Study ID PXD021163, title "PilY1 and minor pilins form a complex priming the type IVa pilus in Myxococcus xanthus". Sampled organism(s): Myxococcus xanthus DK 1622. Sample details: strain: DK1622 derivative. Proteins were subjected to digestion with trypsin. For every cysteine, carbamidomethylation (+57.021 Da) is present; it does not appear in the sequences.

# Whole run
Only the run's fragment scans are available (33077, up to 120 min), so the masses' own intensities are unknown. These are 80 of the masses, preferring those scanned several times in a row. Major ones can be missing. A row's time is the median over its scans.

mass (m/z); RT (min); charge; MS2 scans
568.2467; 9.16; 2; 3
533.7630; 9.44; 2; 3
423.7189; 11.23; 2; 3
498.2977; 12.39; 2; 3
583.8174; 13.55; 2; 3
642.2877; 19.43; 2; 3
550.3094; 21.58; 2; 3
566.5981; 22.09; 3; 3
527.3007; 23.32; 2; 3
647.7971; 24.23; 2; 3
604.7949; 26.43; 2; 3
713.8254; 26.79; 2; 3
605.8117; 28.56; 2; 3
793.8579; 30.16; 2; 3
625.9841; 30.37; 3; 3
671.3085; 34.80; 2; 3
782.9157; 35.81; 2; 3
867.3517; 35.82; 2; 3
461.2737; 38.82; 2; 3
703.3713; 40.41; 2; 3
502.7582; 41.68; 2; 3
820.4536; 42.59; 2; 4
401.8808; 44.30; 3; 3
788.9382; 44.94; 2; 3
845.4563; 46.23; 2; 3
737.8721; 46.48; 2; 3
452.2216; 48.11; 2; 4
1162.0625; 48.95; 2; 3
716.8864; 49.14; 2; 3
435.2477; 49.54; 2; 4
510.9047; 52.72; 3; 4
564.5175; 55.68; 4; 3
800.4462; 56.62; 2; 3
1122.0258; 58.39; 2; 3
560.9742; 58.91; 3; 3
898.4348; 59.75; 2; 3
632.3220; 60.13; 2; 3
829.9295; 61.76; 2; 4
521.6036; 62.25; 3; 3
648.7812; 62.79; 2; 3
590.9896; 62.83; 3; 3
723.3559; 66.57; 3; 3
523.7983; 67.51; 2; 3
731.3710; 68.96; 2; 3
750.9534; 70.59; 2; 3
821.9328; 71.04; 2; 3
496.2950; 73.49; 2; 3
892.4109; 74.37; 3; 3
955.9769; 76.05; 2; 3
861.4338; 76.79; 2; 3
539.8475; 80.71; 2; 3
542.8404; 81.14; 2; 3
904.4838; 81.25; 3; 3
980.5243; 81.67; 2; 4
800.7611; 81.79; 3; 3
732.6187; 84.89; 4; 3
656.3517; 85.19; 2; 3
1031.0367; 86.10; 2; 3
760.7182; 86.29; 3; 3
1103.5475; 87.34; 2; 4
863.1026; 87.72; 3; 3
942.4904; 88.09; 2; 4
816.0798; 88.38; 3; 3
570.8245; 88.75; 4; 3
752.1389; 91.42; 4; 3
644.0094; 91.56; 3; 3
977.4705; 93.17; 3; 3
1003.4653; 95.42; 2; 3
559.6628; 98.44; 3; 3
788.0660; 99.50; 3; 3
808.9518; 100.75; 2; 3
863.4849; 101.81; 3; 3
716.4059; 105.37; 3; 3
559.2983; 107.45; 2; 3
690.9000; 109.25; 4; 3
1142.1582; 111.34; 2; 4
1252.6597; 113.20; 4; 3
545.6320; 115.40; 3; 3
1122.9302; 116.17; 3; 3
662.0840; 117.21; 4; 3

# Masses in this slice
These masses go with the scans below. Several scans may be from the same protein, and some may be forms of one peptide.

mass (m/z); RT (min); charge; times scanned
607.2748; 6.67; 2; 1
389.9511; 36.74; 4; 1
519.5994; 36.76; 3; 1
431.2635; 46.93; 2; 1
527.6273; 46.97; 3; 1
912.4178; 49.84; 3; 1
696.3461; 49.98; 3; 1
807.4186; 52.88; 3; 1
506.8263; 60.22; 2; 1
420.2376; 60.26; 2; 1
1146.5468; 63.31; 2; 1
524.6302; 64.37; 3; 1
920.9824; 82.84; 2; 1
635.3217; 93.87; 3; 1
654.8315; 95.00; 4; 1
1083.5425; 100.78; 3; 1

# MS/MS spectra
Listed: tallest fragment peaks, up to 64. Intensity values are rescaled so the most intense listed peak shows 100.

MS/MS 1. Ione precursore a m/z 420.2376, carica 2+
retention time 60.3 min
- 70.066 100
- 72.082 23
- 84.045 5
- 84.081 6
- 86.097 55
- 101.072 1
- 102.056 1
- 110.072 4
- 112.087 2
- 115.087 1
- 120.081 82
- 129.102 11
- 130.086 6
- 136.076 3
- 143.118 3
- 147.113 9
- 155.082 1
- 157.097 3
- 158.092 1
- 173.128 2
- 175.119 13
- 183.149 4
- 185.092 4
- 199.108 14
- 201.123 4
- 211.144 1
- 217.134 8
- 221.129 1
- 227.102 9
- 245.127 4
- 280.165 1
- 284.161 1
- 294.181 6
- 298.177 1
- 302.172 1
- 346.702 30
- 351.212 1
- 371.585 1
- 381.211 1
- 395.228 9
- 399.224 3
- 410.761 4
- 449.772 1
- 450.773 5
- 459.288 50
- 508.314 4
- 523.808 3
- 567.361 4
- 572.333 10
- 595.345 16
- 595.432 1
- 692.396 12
Candidate sequences:
- FPSITFK: 99%
Protein: YceI-like family protein (MXAN_4355, Q1D495)
Peaks accounted for:
147.113	y1
294.181	y2
395.228	y3
508.314	y4
595.345	y5
298.177	y5++
692.396	y6
346.702	y6++
245.127	b2
129.102	y1-H2O
130.086	y1-NH3
217.134	a2
157.097	internal PS-CO
173.128	internal SI-CO
185.092	internal PS
201.123	internal SI
284.161	internal SIT-H2O
302.172	internal SIT
399.224	internal PSIT
70.066	imm P
84.081	imm K-NH3
86.097	imm L/I
120.081	imm F

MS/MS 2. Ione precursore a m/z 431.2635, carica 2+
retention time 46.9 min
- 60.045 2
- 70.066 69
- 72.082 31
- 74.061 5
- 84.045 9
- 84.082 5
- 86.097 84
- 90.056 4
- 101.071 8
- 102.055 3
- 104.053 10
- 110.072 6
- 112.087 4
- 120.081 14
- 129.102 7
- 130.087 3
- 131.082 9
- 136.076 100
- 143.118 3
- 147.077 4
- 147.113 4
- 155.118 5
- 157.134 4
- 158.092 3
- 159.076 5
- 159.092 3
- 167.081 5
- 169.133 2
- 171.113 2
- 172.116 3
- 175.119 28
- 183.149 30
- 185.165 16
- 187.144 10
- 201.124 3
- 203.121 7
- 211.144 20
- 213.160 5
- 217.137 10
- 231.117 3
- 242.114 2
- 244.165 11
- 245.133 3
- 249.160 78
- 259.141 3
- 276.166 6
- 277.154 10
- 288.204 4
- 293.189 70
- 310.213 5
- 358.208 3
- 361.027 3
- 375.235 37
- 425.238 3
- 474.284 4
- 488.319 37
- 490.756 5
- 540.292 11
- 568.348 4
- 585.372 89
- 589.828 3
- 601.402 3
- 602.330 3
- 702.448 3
Candidate sequences:
- YLPLVTR: 99%
Protein: Polyketide TA biosynthesis protein TaF (taF, Q1D5E8)
Peaks accounted for:
175.119	y1
276.166	y2
375.235	y3
488.319	y4
585.372	y5
293.189	y5++
277.154	b2
158.092	y1-NH3
358.208	y3-NH3
259.141	b2-H2O
568.348	b5-H2O
249.160	a2
183.149	internal LP-CO
185.165	internal LV-CO
201.124	internal VT
211.144	internal LP
213.160	internal LV
310.213	internal PLV
70.066	imm P
72.082	imm V
74.061	imm T
86.097	imm L/I
112.087	imm R-NH3
136.076	imm Y

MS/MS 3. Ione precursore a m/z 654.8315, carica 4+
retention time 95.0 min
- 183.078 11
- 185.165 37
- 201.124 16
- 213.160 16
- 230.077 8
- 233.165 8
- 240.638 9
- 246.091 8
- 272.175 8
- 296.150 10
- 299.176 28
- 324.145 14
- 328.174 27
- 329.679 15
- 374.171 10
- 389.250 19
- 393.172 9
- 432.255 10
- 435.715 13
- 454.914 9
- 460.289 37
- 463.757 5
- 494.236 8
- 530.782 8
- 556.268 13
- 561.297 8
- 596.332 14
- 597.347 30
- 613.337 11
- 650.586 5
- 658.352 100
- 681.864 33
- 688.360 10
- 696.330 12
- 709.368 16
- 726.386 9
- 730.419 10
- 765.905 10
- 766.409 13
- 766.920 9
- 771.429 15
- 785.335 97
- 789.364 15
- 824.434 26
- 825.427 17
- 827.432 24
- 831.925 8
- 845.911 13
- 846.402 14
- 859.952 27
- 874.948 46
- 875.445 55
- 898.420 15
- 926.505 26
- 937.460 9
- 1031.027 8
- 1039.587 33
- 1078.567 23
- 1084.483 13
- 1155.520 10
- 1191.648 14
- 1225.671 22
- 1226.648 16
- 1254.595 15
Candidate sequences:
- GRNPMGGDIADAVHWLVTEHALTR: 99%
Protein: 6-aminohexanoate-cyclic-dimer hydrolase (nylA, Q1CYM7)
Peaks accounted for:
389.250	y3
460.289	y4
597.347	y5
299.176	y5++
726.386	y6
827.432	y7
926.505	y8
463.757	y8++
1039.587	y9
1225.671	y10
613.337	y10++
681.864	y11++
454.914	y11+++
766.920	y13++
824.434	y14++
859.952	y15++
1031.027	y19++
328.174	b3
556.268	b5
785.335	b8
393.172	b8++
898.420	b9
1084.483	b11
1155.520	b12
1254.595	b13
696.330	b14++
789.364	b15++
845.911	b16++
709.368	y6-NH3
937.460	b18-NH3++
185.165	internal LV-CO
201.124	internal VT
213.160	internal LV
230.077	internal GGD
246.091	internal MGG
296.150	internal HW-CO
324.145	internal HW
Likely also present: LRLPSYFSNLLPEGSLR, 3+, precursor 654.70. Ions: y4 432.255, y5 561.297, y6 658.352, b9 1078.567, b10 1191.648

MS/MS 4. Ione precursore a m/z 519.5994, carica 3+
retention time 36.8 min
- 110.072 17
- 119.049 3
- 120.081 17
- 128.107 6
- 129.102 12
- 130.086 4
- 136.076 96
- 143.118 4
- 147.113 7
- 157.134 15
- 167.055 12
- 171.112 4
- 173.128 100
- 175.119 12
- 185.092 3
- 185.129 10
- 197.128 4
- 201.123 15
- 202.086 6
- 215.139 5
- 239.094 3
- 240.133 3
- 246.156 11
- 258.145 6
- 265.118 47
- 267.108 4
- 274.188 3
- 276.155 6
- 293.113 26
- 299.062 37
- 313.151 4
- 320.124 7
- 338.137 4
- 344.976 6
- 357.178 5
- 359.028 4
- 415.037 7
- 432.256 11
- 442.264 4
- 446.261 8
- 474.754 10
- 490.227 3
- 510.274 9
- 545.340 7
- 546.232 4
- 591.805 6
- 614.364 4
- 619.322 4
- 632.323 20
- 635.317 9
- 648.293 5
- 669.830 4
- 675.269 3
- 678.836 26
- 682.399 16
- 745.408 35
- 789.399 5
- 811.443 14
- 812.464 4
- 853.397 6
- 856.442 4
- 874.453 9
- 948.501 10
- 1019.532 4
Candidate sequences:
- SISSYAHEHLGLSR: 99%
Protein: Polyketide TA biosynthesis protein TaF (taF, Q1D5E8)
Peaks accounted for:
175.119	y1
432.256	y4
545.340	y5
682.399	y6
811.443	y7
948.501	y8
474.754	y8++
1019.532	y9
510.274	y9++
591.805	y10++
635.317	y11++
678.836	y12++
201.123	b2
669.830	y12-H2O++
357.178	b4-H2O
173.128	a2
143.118	internal LG-CO
171.112	internal LG
240.133	internal GLS-H2O
258.145	internal GLS
267.108	internal HE
320.124	internal SSY-H2O
338.137	internal SSY
110.072	imm H
136.076	imm Y

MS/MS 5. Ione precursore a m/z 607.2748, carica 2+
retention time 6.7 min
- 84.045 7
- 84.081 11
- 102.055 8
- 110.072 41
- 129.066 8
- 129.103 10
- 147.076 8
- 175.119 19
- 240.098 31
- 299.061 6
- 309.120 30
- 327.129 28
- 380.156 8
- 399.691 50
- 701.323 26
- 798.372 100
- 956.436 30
Candidate sequences:
- EQSAPPQEGDR: 90%
Protein: GYF domain-containing protein (MXAN_2752, Q1D8Q4)
Peaks accounted for:
175.119	y1
701.323	y6
798.372	y7
399.691	y7++
956.436	y9
240.098	b2-H2O
327.129	b3-H2O
102.055	a1
84.045	imm E-H2O

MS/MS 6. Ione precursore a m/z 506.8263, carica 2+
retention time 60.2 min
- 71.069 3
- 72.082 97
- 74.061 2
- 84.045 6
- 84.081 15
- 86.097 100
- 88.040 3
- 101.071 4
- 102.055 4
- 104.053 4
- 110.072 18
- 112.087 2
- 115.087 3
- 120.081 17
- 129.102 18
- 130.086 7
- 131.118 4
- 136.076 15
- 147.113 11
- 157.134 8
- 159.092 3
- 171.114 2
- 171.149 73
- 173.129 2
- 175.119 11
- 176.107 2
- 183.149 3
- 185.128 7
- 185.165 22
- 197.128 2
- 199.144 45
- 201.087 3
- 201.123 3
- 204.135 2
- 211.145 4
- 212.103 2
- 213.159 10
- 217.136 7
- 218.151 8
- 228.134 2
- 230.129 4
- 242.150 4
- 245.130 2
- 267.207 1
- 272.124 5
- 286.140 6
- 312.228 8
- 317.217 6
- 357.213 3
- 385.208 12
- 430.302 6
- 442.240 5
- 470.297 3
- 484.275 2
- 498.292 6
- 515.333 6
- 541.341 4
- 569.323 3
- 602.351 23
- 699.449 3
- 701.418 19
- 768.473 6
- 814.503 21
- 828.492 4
Candidate sequences:
- VVLVGDLVAK: 99%
Protein: Bis(5'-nucleosyl)-tetraphosphatase, symmetrical (MXAN_7163, Q1CWE7)
Peaks accounted for:
147.113	y1
218.151	y2
317.217	y3
430.302	y4
602.351	y6
701.418	y7
814.503	y8
199.144	b2
312.228	b3
129.102	y1-H2O
130.086	y1-NH3
201.123	y2-NH3
171.149	a2
171.114	internal VA
185.165	internal VL-CO
213.159	internal VL
272.124	internal VGD
286.140	internal GDL
72.082	imm V
84.081	imm K-NH3
86.097	imm L/I
88.040	imm D
Likely also present: LAEALGLGLR, 2+, precursor 506.81. Ions: y1 175.119, b2 185.128, b4 385.208, b5 498.292, y5 515.333, y7 699.449, y8 828.492

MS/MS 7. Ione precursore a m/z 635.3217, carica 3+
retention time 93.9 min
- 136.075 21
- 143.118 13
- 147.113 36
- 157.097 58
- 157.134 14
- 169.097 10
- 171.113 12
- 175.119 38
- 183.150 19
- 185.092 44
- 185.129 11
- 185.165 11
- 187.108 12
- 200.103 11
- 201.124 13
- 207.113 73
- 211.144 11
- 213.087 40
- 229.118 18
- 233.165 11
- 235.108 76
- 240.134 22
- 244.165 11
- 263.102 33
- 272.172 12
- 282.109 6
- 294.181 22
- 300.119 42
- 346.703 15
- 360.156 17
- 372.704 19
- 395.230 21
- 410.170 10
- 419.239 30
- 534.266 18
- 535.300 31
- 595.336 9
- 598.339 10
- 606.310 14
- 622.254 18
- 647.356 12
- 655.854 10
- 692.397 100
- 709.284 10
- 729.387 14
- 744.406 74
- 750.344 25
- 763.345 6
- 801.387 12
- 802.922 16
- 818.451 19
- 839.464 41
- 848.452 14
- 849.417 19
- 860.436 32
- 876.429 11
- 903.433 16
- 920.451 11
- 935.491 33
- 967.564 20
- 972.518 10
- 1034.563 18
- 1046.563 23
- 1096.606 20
Relative to scan 1, the neutral mass is about 1064.48 Da heavier. Shared peaks include scan 1's y1, y2, y3, y6 and y6++.
Candidate sequences:
- SPDFFDVEKFPSITFK: 99%
Protein: YceI-like family protein (MXAN_4355, Q1D495)
Peaks accounted for:
147.113	y1
294.181	y2
395.230	y3
692.397	y6
346.703	y6++
839.464	y7
967.564	y8
1096.606	y9
598.339	y10++
655.854	y11++
729.387	y12++
802.922	y13++
860.436	y14++
606.310	y15+++
185.092	b2
300.119	b3
709.284	b6
282.109	b3-H2O
157.097	a2
360.156	internal PDF
410.170	internal DFF
622.254	internal PDFFD

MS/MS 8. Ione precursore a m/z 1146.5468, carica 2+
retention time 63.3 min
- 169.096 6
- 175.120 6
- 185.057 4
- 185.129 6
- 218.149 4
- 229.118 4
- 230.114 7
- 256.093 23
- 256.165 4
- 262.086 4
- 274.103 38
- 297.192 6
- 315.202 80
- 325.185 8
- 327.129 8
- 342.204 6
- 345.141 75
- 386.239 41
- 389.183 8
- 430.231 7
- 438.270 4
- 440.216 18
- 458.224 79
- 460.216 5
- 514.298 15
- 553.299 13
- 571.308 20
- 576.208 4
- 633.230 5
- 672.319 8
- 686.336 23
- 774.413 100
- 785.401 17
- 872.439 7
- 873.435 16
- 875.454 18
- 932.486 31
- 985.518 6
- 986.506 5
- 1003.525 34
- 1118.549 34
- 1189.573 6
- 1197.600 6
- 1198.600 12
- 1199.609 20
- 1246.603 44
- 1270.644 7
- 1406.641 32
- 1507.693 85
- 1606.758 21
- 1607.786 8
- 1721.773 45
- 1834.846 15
Candidate sequences:
- DSAALLDVTCGADAGTPYQAPAK: 99%
Protein: 6-aminohexanoate-cyclic-dimer hydrolase (nylA, Q1CYM7)
Peaks accounted for:
218.149	y2
315.202	y3
386.239	y4
514.298	y5
774.413	y7
875.454	y8
932.486	y9
1003.525	y10
1118.549	y11
1189.573	y12
1246.603	y13
1406.641	y14
1507.693	y15
1606.758	y16
1721.773	y17
1834.846	y18
274.103	b3
345.141	b4
458.224	b5
571.308	b6
686.336	b7
785.401	b8
297.192	y3-H2O
985.518	y10-H2O
986.506	y10-NH3
185.057	b2-H2O
256.093	b3-H2O
327.129	b4-H2O
440.216	b5-H2O
553.299	b6-H2O
430.231	a5
169.096	internal AP
185.129	internal AL
229.118	internal LD
230.114	internal SAA
256.165	internal AAL
262.086	internal TC
342.204	internal LLD
389.183	internal PYQ
460.216	internal PYQA

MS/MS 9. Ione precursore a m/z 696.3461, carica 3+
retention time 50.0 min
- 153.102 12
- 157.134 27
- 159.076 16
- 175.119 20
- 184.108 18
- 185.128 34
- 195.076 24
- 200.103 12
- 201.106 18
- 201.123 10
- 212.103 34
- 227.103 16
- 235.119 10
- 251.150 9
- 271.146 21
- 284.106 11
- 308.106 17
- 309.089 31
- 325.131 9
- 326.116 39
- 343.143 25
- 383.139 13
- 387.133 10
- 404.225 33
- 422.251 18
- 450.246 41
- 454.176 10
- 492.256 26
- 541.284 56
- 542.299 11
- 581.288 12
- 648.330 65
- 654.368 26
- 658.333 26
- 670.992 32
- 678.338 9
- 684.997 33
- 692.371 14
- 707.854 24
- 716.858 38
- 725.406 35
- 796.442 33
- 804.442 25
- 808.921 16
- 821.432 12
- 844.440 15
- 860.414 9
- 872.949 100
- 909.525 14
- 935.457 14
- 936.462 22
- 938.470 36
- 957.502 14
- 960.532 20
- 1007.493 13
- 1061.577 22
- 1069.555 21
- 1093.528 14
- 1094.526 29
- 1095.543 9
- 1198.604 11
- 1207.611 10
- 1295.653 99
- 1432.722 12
Candidate sequences:
- NPMGAAIHPECLAAIHSAAR: 99%
Protein: 6-aminohexanoate-cyclic-dimer hydrolase (nylA, Q1CYM7)
Peaks accounted for:
175.119	y1
404.225	y4
541.284	y5
271.146	y5++
654.368	y6
725.406	y7
796.442	y8
909.525	y9
1069.555	y10
1198.604	y11
1295.653	y12
648.330	y12++
1432.722	y13
716.858	y13++
808.921	y15++
844.440	y16++
872.949	y17++
938.470	y18++
658.333	y19+++
212.103	b2
343.143	b3
707.854	y13-H2O++
195.076	b2-NH3
325.131	b3-H2O
326.116	b3-NH3
383.139	b4-NH3
454.176	b5-NH3
184.108	a2
159.076	internal SA
200.103	internal GAA
227.103	internal PE
235.119	internal HP
251.150	internal IH
387.133	internal PEC
Likely also present: AIISADQSLPYGR, 2+, precursor 695.87. Ions: b2 185.128, y4 492.256, y6 692.371, y8 935.457, y10 1093.528

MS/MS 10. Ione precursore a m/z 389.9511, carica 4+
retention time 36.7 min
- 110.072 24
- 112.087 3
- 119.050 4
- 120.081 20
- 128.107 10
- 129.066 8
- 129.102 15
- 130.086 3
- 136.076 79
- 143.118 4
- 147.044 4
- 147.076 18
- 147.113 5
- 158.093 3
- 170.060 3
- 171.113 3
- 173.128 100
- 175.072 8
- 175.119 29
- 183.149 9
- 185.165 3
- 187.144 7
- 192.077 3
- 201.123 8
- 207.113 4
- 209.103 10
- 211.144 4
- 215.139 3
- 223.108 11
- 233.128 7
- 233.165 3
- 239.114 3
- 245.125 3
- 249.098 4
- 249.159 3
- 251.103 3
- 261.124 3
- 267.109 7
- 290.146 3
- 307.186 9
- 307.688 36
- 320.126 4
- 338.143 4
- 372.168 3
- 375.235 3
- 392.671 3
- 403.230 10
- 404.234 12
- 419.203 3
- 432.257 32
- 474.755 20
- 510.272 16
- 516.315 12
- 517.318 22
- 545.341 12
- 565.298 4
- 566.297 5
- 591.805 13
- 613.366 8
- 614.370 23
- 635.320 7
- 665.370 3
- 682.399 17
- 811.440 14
Same neutral mass as scan 4, in a different charge state and at about the same time. Shared peaks include that scan's y4, y5, y6, y7, y8++, y9++, y10++ and y11++.
Candidate sequences:
- SISSYAHEHLGLSR: 99%
Protein: Polyketide TA biosynthesis protein TaF (taF, Q1D5E8)
Peaks accounted for:
175.119	y1
375.235	y3
432.257	y4
545.341	y5
682.399	y6
811.440	y7
474.755	y8++
510.272	y9++
591.805	y10++
635.320	y11++
201.123	b2
158.093	y1-NH3
245.125	y2-NH3
665.370	y6-NH3
173.128	a2
143.118	internal LG-CO
147.076	internal SS-CO
171.113	internal LG
175.072	internal SS
209.103	internal AH
223.108	internal SY-CO
239.114	internal HE-CO
249.098	internal HE-H2O
251.103	internal SY
267.109	internal HE
338.143	internal AHE
372.168	internal YAH
110.072	imm H
112.087	imm R-NH3
136.076	imm Y

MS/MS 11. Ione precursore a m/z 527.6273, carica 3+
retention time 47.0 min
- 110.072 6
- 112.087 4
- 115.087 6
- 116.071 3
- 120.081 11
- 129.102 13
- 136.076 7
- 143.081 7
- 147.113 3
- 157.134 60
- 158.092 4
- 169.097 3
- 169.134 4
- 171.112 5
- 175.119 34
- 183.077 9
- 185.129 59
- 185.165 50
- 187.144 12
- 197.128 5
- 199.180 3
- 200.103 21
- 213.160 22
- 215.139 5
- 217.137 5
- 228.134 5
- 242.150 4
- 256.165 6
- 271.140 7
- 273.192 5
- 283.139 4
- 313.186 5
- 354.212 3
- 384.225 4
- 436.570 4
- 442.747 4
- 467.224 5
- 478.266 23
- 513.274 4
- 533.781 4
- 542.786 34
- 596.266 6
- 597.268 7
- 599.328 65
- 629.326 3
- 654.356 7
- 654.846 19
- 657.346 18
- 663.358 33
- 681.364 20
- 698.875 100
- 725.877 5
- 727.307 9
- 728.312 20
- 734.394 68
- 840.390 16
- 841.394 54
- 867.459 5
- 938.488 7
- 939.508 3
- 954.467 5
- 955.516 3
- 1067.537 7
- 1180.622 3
Candidate sequences:
- LAAQLEAARPWAQR: 99%
Protein: 6-aminohexanoate-cyclic-dimer hydrolase (nylA, Q1CYM7)
Peaks accounted for:
175.119	y1
657.346	y5
442.747	y7++
955.516	y8
478.266	y8++
542.786	y9++
599.328	y10++
663.358	y11++
698.875	y12++
734.394	y13++
185.129	b2
256.165	b3
384.225	b4
158.092	y1-NH3
867.459	y7-NH3
938.488	y8-NH3
1067.537	y9-NH3
533.781	y9-H2O++
1180.622	y10-NH3
654.356	y11-H2O++
654.846	y11-NH3++
725.877	y13-NH3++
157.134	a2
115.087	internal AA-CO
143.081	internal AA
200.103	internal AQ
242.150	internal QL
271.140	internal AAQ
313.186	internal AQL
112.087	imm R-NH3
Likely also present: VILMEYER, 2+, precursor 526.78. Ions: b2 213.160, y3 467.224, y4 596.266, y5 727.307, y6 840.390

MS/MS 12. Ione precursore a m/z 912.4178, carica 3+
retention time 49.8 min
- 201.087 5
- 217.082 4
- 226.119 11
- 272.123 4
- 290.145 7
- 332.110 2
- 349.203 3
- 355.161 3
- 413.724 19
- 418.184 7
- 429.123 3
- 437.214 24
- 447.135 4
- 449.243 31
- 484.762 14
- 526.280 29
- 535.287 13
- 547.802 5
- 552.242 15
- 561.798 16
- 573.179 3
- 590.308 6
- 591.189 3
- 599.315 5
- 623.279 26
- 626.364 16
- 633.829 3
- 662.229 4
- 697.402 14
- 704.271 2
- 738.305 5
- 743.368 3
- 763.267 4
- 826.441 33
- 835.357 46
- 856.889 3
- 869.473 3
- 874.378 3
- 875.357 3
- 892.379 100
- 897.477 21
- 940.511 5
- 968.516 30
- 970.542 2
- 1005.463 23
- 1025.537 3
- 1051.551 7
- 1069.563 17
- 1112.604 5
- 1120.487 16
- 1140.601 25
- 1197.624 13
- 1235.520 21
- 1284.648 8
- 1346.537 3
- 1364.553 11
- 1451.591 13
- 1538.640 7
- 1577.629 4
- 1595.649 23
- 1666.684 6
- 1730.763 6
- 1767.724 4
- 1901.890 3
Candidate sequences:
- RPATTVAEAATAGSSEDDLGPDADFDR: 99%
Protein: GYF domain-containing protein (MXAN_2752, Q1D8Q4)
Peaks accounted for:
290.145	y2
437.214	y3
552.242	y4
623.279	y5
738.305	y6
835.357	y7
418.184	y7++
892.379	y8
1005.463	y9
1120.487	y10
1235.520	y11
1364.553	y12
1451.591	y13
1595.649	y15
1666.684	y16
1767.724	y17
626.364	b6
697.402	b7
349.203	b7++
826.441	b8
413.724	b8++
897.477	b9
449.243	b9++
968.516	b10
484.762	b10++
1069.563	b11
535.287	b11++
1140.601	b12
1197.624	b13
599.315	b13++
1284.648	b14
875.357	y8-NH3
1577.629	y15-H2O
1051.551	b11-H2O
526.280	b11-H2O++
561.798	b12-H2O++
590.308	b13-H2O++
633.829	b14-H2O++
856.889	b18-H2O++
1112.604	a12
201.087	internal AE
217.082	internal SE
272.123	internal AEA
332.110	internal SED
447.135	internal SEDD

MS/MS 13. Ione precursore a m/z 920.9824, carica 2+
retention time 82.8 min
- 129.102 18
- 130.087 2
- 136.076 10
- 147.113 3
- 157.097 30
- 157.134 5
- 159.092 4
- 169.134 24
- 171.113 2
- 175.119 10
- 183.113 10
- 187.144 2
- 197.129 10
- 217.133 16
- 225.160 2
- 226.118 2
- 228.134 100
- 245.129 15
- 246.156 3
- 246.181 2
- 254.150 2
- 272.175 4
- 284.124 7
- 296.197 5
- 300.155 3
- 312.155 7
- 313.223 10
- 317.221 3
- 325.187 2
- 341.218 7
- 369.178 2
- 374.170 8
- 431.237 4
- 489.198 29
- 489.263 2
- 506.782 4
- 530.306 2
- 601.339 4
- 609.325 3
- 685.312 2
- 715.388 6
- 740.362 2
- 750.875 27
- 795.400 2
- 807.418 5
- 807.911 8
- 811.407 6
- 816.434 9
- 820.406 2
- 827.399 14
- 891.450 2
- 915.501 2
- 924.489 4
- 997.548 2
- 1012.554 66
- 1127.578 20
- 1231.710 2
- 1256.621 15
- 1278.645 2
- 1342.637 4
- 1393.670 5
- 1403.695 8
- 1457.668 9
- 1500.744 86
Candidate sequences:
- GVALPFEDPVTNAVNAAR: 99%
Protein: Polyketide TA biosynthesis protein TaF (taF, Q1D5E8)
Peaks accounted for:
175.119	y1
246.156	y2
431.237	y4
530.306	y5
601.339	y6
715.388	y7
816.434	y8
915.501	y9
1012.554	y10
506.782	y10++
1127.578	y11
1256.621	y12
1403.695	y13
1500.744	y14
750.875	y14++
807.418	y15++
157.097	b2
228.134	b3
341.218	b4
811.407	b8-H2O
129.102	a2
313.223	a4
169.134	internal PV-CO
171.113	internal VA
197.129	internal PV
217.133	internal PF-CO
245.129	internal PF
312.155	internal DPV
374.170	internal PFE
489.198	internal PFED

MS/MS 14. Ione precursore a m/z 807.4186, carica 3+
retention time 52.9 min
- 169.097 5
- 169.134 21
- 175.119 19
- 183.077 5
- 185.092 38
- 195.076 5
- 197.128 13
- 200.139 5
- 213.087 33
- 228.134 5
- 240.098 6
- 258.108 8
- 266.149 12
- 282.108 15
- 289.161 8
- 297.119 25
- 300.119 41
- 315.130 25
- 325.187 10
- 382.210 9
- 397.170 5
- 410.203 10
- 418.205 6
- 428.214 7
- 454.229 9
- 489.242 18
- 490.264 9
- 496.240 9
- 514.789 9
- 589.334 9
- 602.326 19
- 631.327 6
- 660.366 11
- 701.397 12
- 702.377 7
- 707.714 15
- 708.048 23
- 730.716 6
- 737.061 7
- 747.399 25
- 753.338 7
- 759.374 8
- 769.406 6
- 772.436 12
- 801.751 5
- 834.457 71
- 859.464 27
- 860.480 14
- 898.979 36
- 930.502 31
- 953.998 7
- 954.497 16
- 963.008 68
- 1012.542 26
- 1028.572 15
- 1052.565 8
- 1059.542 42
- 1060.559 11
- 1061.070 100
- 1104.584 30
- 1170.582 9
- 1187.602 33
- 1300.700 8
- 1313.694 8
Candidate sequences:
- DPSPVQEPTRPSTPALSAVSVER: 99%
Protein: GYF domain-containing protein (MXAN_2752, Q1D8Q4)
Peaks accounted for:
175.119	y1
490.264	y4
589.334	y5
660.366	y6
747.399	y7
860.480	y8
1028.572	y10
514.789	y10++
1313.694	y13
834.457	y16++
898.979	y17++
963.008	y18++
1012.542	y19++
1061.070	y20++
707.714	y20+++
1104.584	y21++
213.087	b2
300.119	b3
397.170	b4
496.240	b5
753.338	b7
953.998	y18-H2O++
954.497	y18-NH3++
1052.565	y20-NH3++
195.076	b2-H2O
282.108	b3-H2O
185.092	a2
169.097	internal PA
169.134	internal PV-CO
197.128	internal PV
200.139	internal VQ-CO
228.134	internal VQ
240.098	internal QE-H2O
258.108	internal QE
325.187	internal PVQ
454.229	internal PVQE
708.048	y20+++ M+1
Likely also present: EANLQEASAVIAENR, 2+, precursor 807.91. Ions: y2 289.161, b3 315.130, y3 418.205, b4 428.214, y4 489.242, y5 602.326, y6 701.397, y7 772.436, y8 859.464, y9 930.502, y10 1059.542, y11 1187.602

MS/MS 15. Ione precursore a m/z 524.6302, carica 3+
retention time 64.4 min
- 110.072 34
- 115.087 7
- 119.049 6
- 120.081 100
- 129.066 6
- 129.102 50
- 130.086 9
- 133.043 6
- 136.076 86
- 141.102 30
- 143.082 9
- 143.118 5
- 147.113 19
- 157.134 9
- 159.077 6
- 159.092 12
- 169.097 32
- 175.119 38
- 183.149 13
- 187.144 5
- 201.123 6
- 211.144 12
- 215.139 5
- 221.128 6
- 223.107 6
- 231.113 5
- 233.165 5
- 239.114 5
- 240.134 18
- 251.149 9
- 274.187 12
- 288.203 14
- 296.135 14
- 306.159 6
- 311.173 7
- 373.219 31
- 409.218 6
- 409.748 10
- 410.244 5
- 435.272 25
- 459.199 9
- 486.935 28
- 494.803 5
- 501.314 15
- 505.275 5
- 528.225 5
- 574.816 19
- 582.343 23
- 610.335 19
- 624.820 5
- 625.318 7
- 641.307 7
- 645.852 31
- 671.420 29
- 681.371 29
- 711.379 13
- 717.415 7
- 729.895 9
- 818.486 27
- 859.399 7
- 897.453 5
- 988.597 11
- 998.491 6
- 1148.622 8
Candidate sequences:
- IPAAACGLFGLKPTR: 99%
Protein: 6-aminohexanoate-cyclic-dimer hydrolase (nylA, Q1CYM7)
Peaks accounted for:
175.119	y1
373.219	y3
501.314	y4
671.420	y6
818.486	y7
409.748	y7++
988.597	y9
494.803	y9++
1148.622	y10
574.816	y10++
610.335	y11++
645.852	y12++
681.371	y13++
729.895	y14++
486.935	y14+++
211.144	b2
641.307	b7
183.149	a2
115.087	internal AA-CO
141.102	internal PA-CO
143.082	internal AA
169.097	internal PA
240.134	internal PAA
311.173	internal PAAA
528.225	internal PAAACG
120.081	imm F
133.043	imm C(cam)
Likely also present: YSAHLTGEEFFLR, 3+, precursor 523.93. Ions: y2 288.203, y3 435.272, b4 459.199, y4 582.343, y5 711.379, b8 859.399, y7 897.453, y8 998.491

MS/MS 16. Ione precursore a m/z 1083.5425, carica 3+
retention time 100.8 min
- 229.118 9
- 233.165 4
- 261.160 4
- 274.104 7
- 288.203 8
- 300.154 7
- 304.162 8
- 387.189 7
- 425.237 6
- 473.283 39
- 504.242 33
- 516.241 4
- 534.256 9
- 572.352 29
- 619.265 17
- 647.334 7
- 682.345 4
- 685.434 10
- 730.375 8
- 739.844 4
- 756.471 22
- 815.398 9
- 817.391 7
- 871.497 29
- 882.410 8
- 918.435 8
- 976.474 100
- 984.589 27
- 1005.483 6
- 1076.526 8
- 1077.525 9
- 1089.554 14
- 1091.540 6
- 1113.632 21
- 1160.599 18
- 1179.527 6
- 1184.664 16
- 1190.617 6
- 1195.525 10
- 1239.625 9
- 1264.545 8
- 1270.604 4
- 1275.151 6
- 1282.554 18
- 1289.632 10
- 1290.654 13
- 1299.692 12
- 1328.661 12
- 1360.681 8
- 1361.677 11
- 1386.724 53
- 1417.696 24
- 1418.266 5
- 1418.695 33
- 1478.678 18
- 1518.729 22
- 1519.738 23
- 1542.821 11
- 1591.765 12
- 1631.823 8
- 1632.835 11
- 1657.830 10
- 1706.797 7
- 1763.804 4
Candidate sequences:
- EVAPERPDEGDSPVLDGVSDAELDAIVGQLR: 90%
Protein: GYF domain-containing protein (MXAN_2752, Q1D8Q4)
Peaks accounted for:
288.203	y2
473.283	y4
572.352	y5
685.434	y6
756.471	y7
871.497	y8
984.589	y9
1113.632	y10
1184.664	y11
1299.692	y12
1386.724	y13
1542.821	y15
1657.830	y16
229.118	b2
300.154	b3
682.345	b6
1195.525	b11
1282.554	b12
1478.678	b14
739.844	b14++
1591.765	b15
1706.797	b16
1763.804	b17
882.410	b17++
1076.526	y21-NH3++
1417.696	y27-H2O++
1264.545	b12-H2O
1077.525	parent-H2O+++
274.104	internal SDA
425.237	internal PVLD

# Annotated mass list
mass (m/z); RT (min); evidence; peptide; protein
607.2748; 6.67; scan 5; EQSAPPQEGDR; GYF domain-containing protein (Q1D8Q4)
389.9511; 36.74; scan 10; SISSYAHEHLGLSR; taF
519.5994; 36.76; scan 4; SISSYAHEHLGLSR; taF
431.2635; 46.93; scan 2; YLPLVTR; taF
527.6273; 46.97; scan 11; LAAQLEAARPWAQR; nylA
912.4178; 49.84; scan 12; RPATTVAEAATAGSSEDDLGPDADFDR; GYF domain-containing protein (Q1D8Q4)
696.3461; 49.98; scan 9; NPMGAAIHPECLAAIHSAAR; nylA
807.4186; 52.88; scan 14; DPSPVQEPTRPSTPALSAVSVER; GYF domain-containing protein (Q1D8Q4)
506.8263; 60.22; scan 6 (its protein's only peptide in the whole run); VVLVGDLVAK; Bis(5'-nucleosyl)-tetraphosphatase, symmetrical (Q1CWE7) (rests on one peptide)
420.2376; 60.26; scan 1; FPSITFK; YceI-like family protein (Q1D495)
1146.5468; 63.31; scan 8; DSAALLDVTCGADAGTPYQAPAK; nylA
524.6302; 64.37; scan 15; IPAAACGLFGLKPTR; nylA
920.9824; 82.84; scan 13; GVALPFEDPVTNAVNAAR; taF
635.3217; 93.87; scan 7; SPDFFDVEKFPSITFK; YceI-like family protein (Q1D495)
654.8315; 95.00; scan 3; GRNPMGGDIADAVHWLVTEHALTR; nylA
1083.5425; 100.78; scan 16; EVAPERPDEGDSPVLDGVSDAELDAIVGQLR; GYF domain-containing protein (Q1D8Q4)

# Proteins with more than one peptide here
- Scans 1 and 7: 2 peptides of YceI-like family protein (MXAN_4355, Q1D495). These scans cover residues 72-87 of its 182 residues.
- Scans 2, 4, 10 and 13: 3 peptides of Polyketide TA biosynthesis protein TaF (taF, Q1D5E8). These scans cover residues 48-65, 95-108 and 387-393 of its 416 residues.
- Scans 3, 8, 9, 11 and 15: 5 peptides of 6-aminohexanoate-cyclic-dimer hydrolase (nylA, Q1CYM7). These scans cover residues 176-214, 218-240, 263-282 and 456-469 of its 475 residues.
- Scans 5, 12, 14 and 16: 4 peptides of GYF domain-containing protein (MXAN_2752, Q1D8Q4). These scans cover residues 32-62, 423-445, 509-535 and 587-597 of its 654 residues.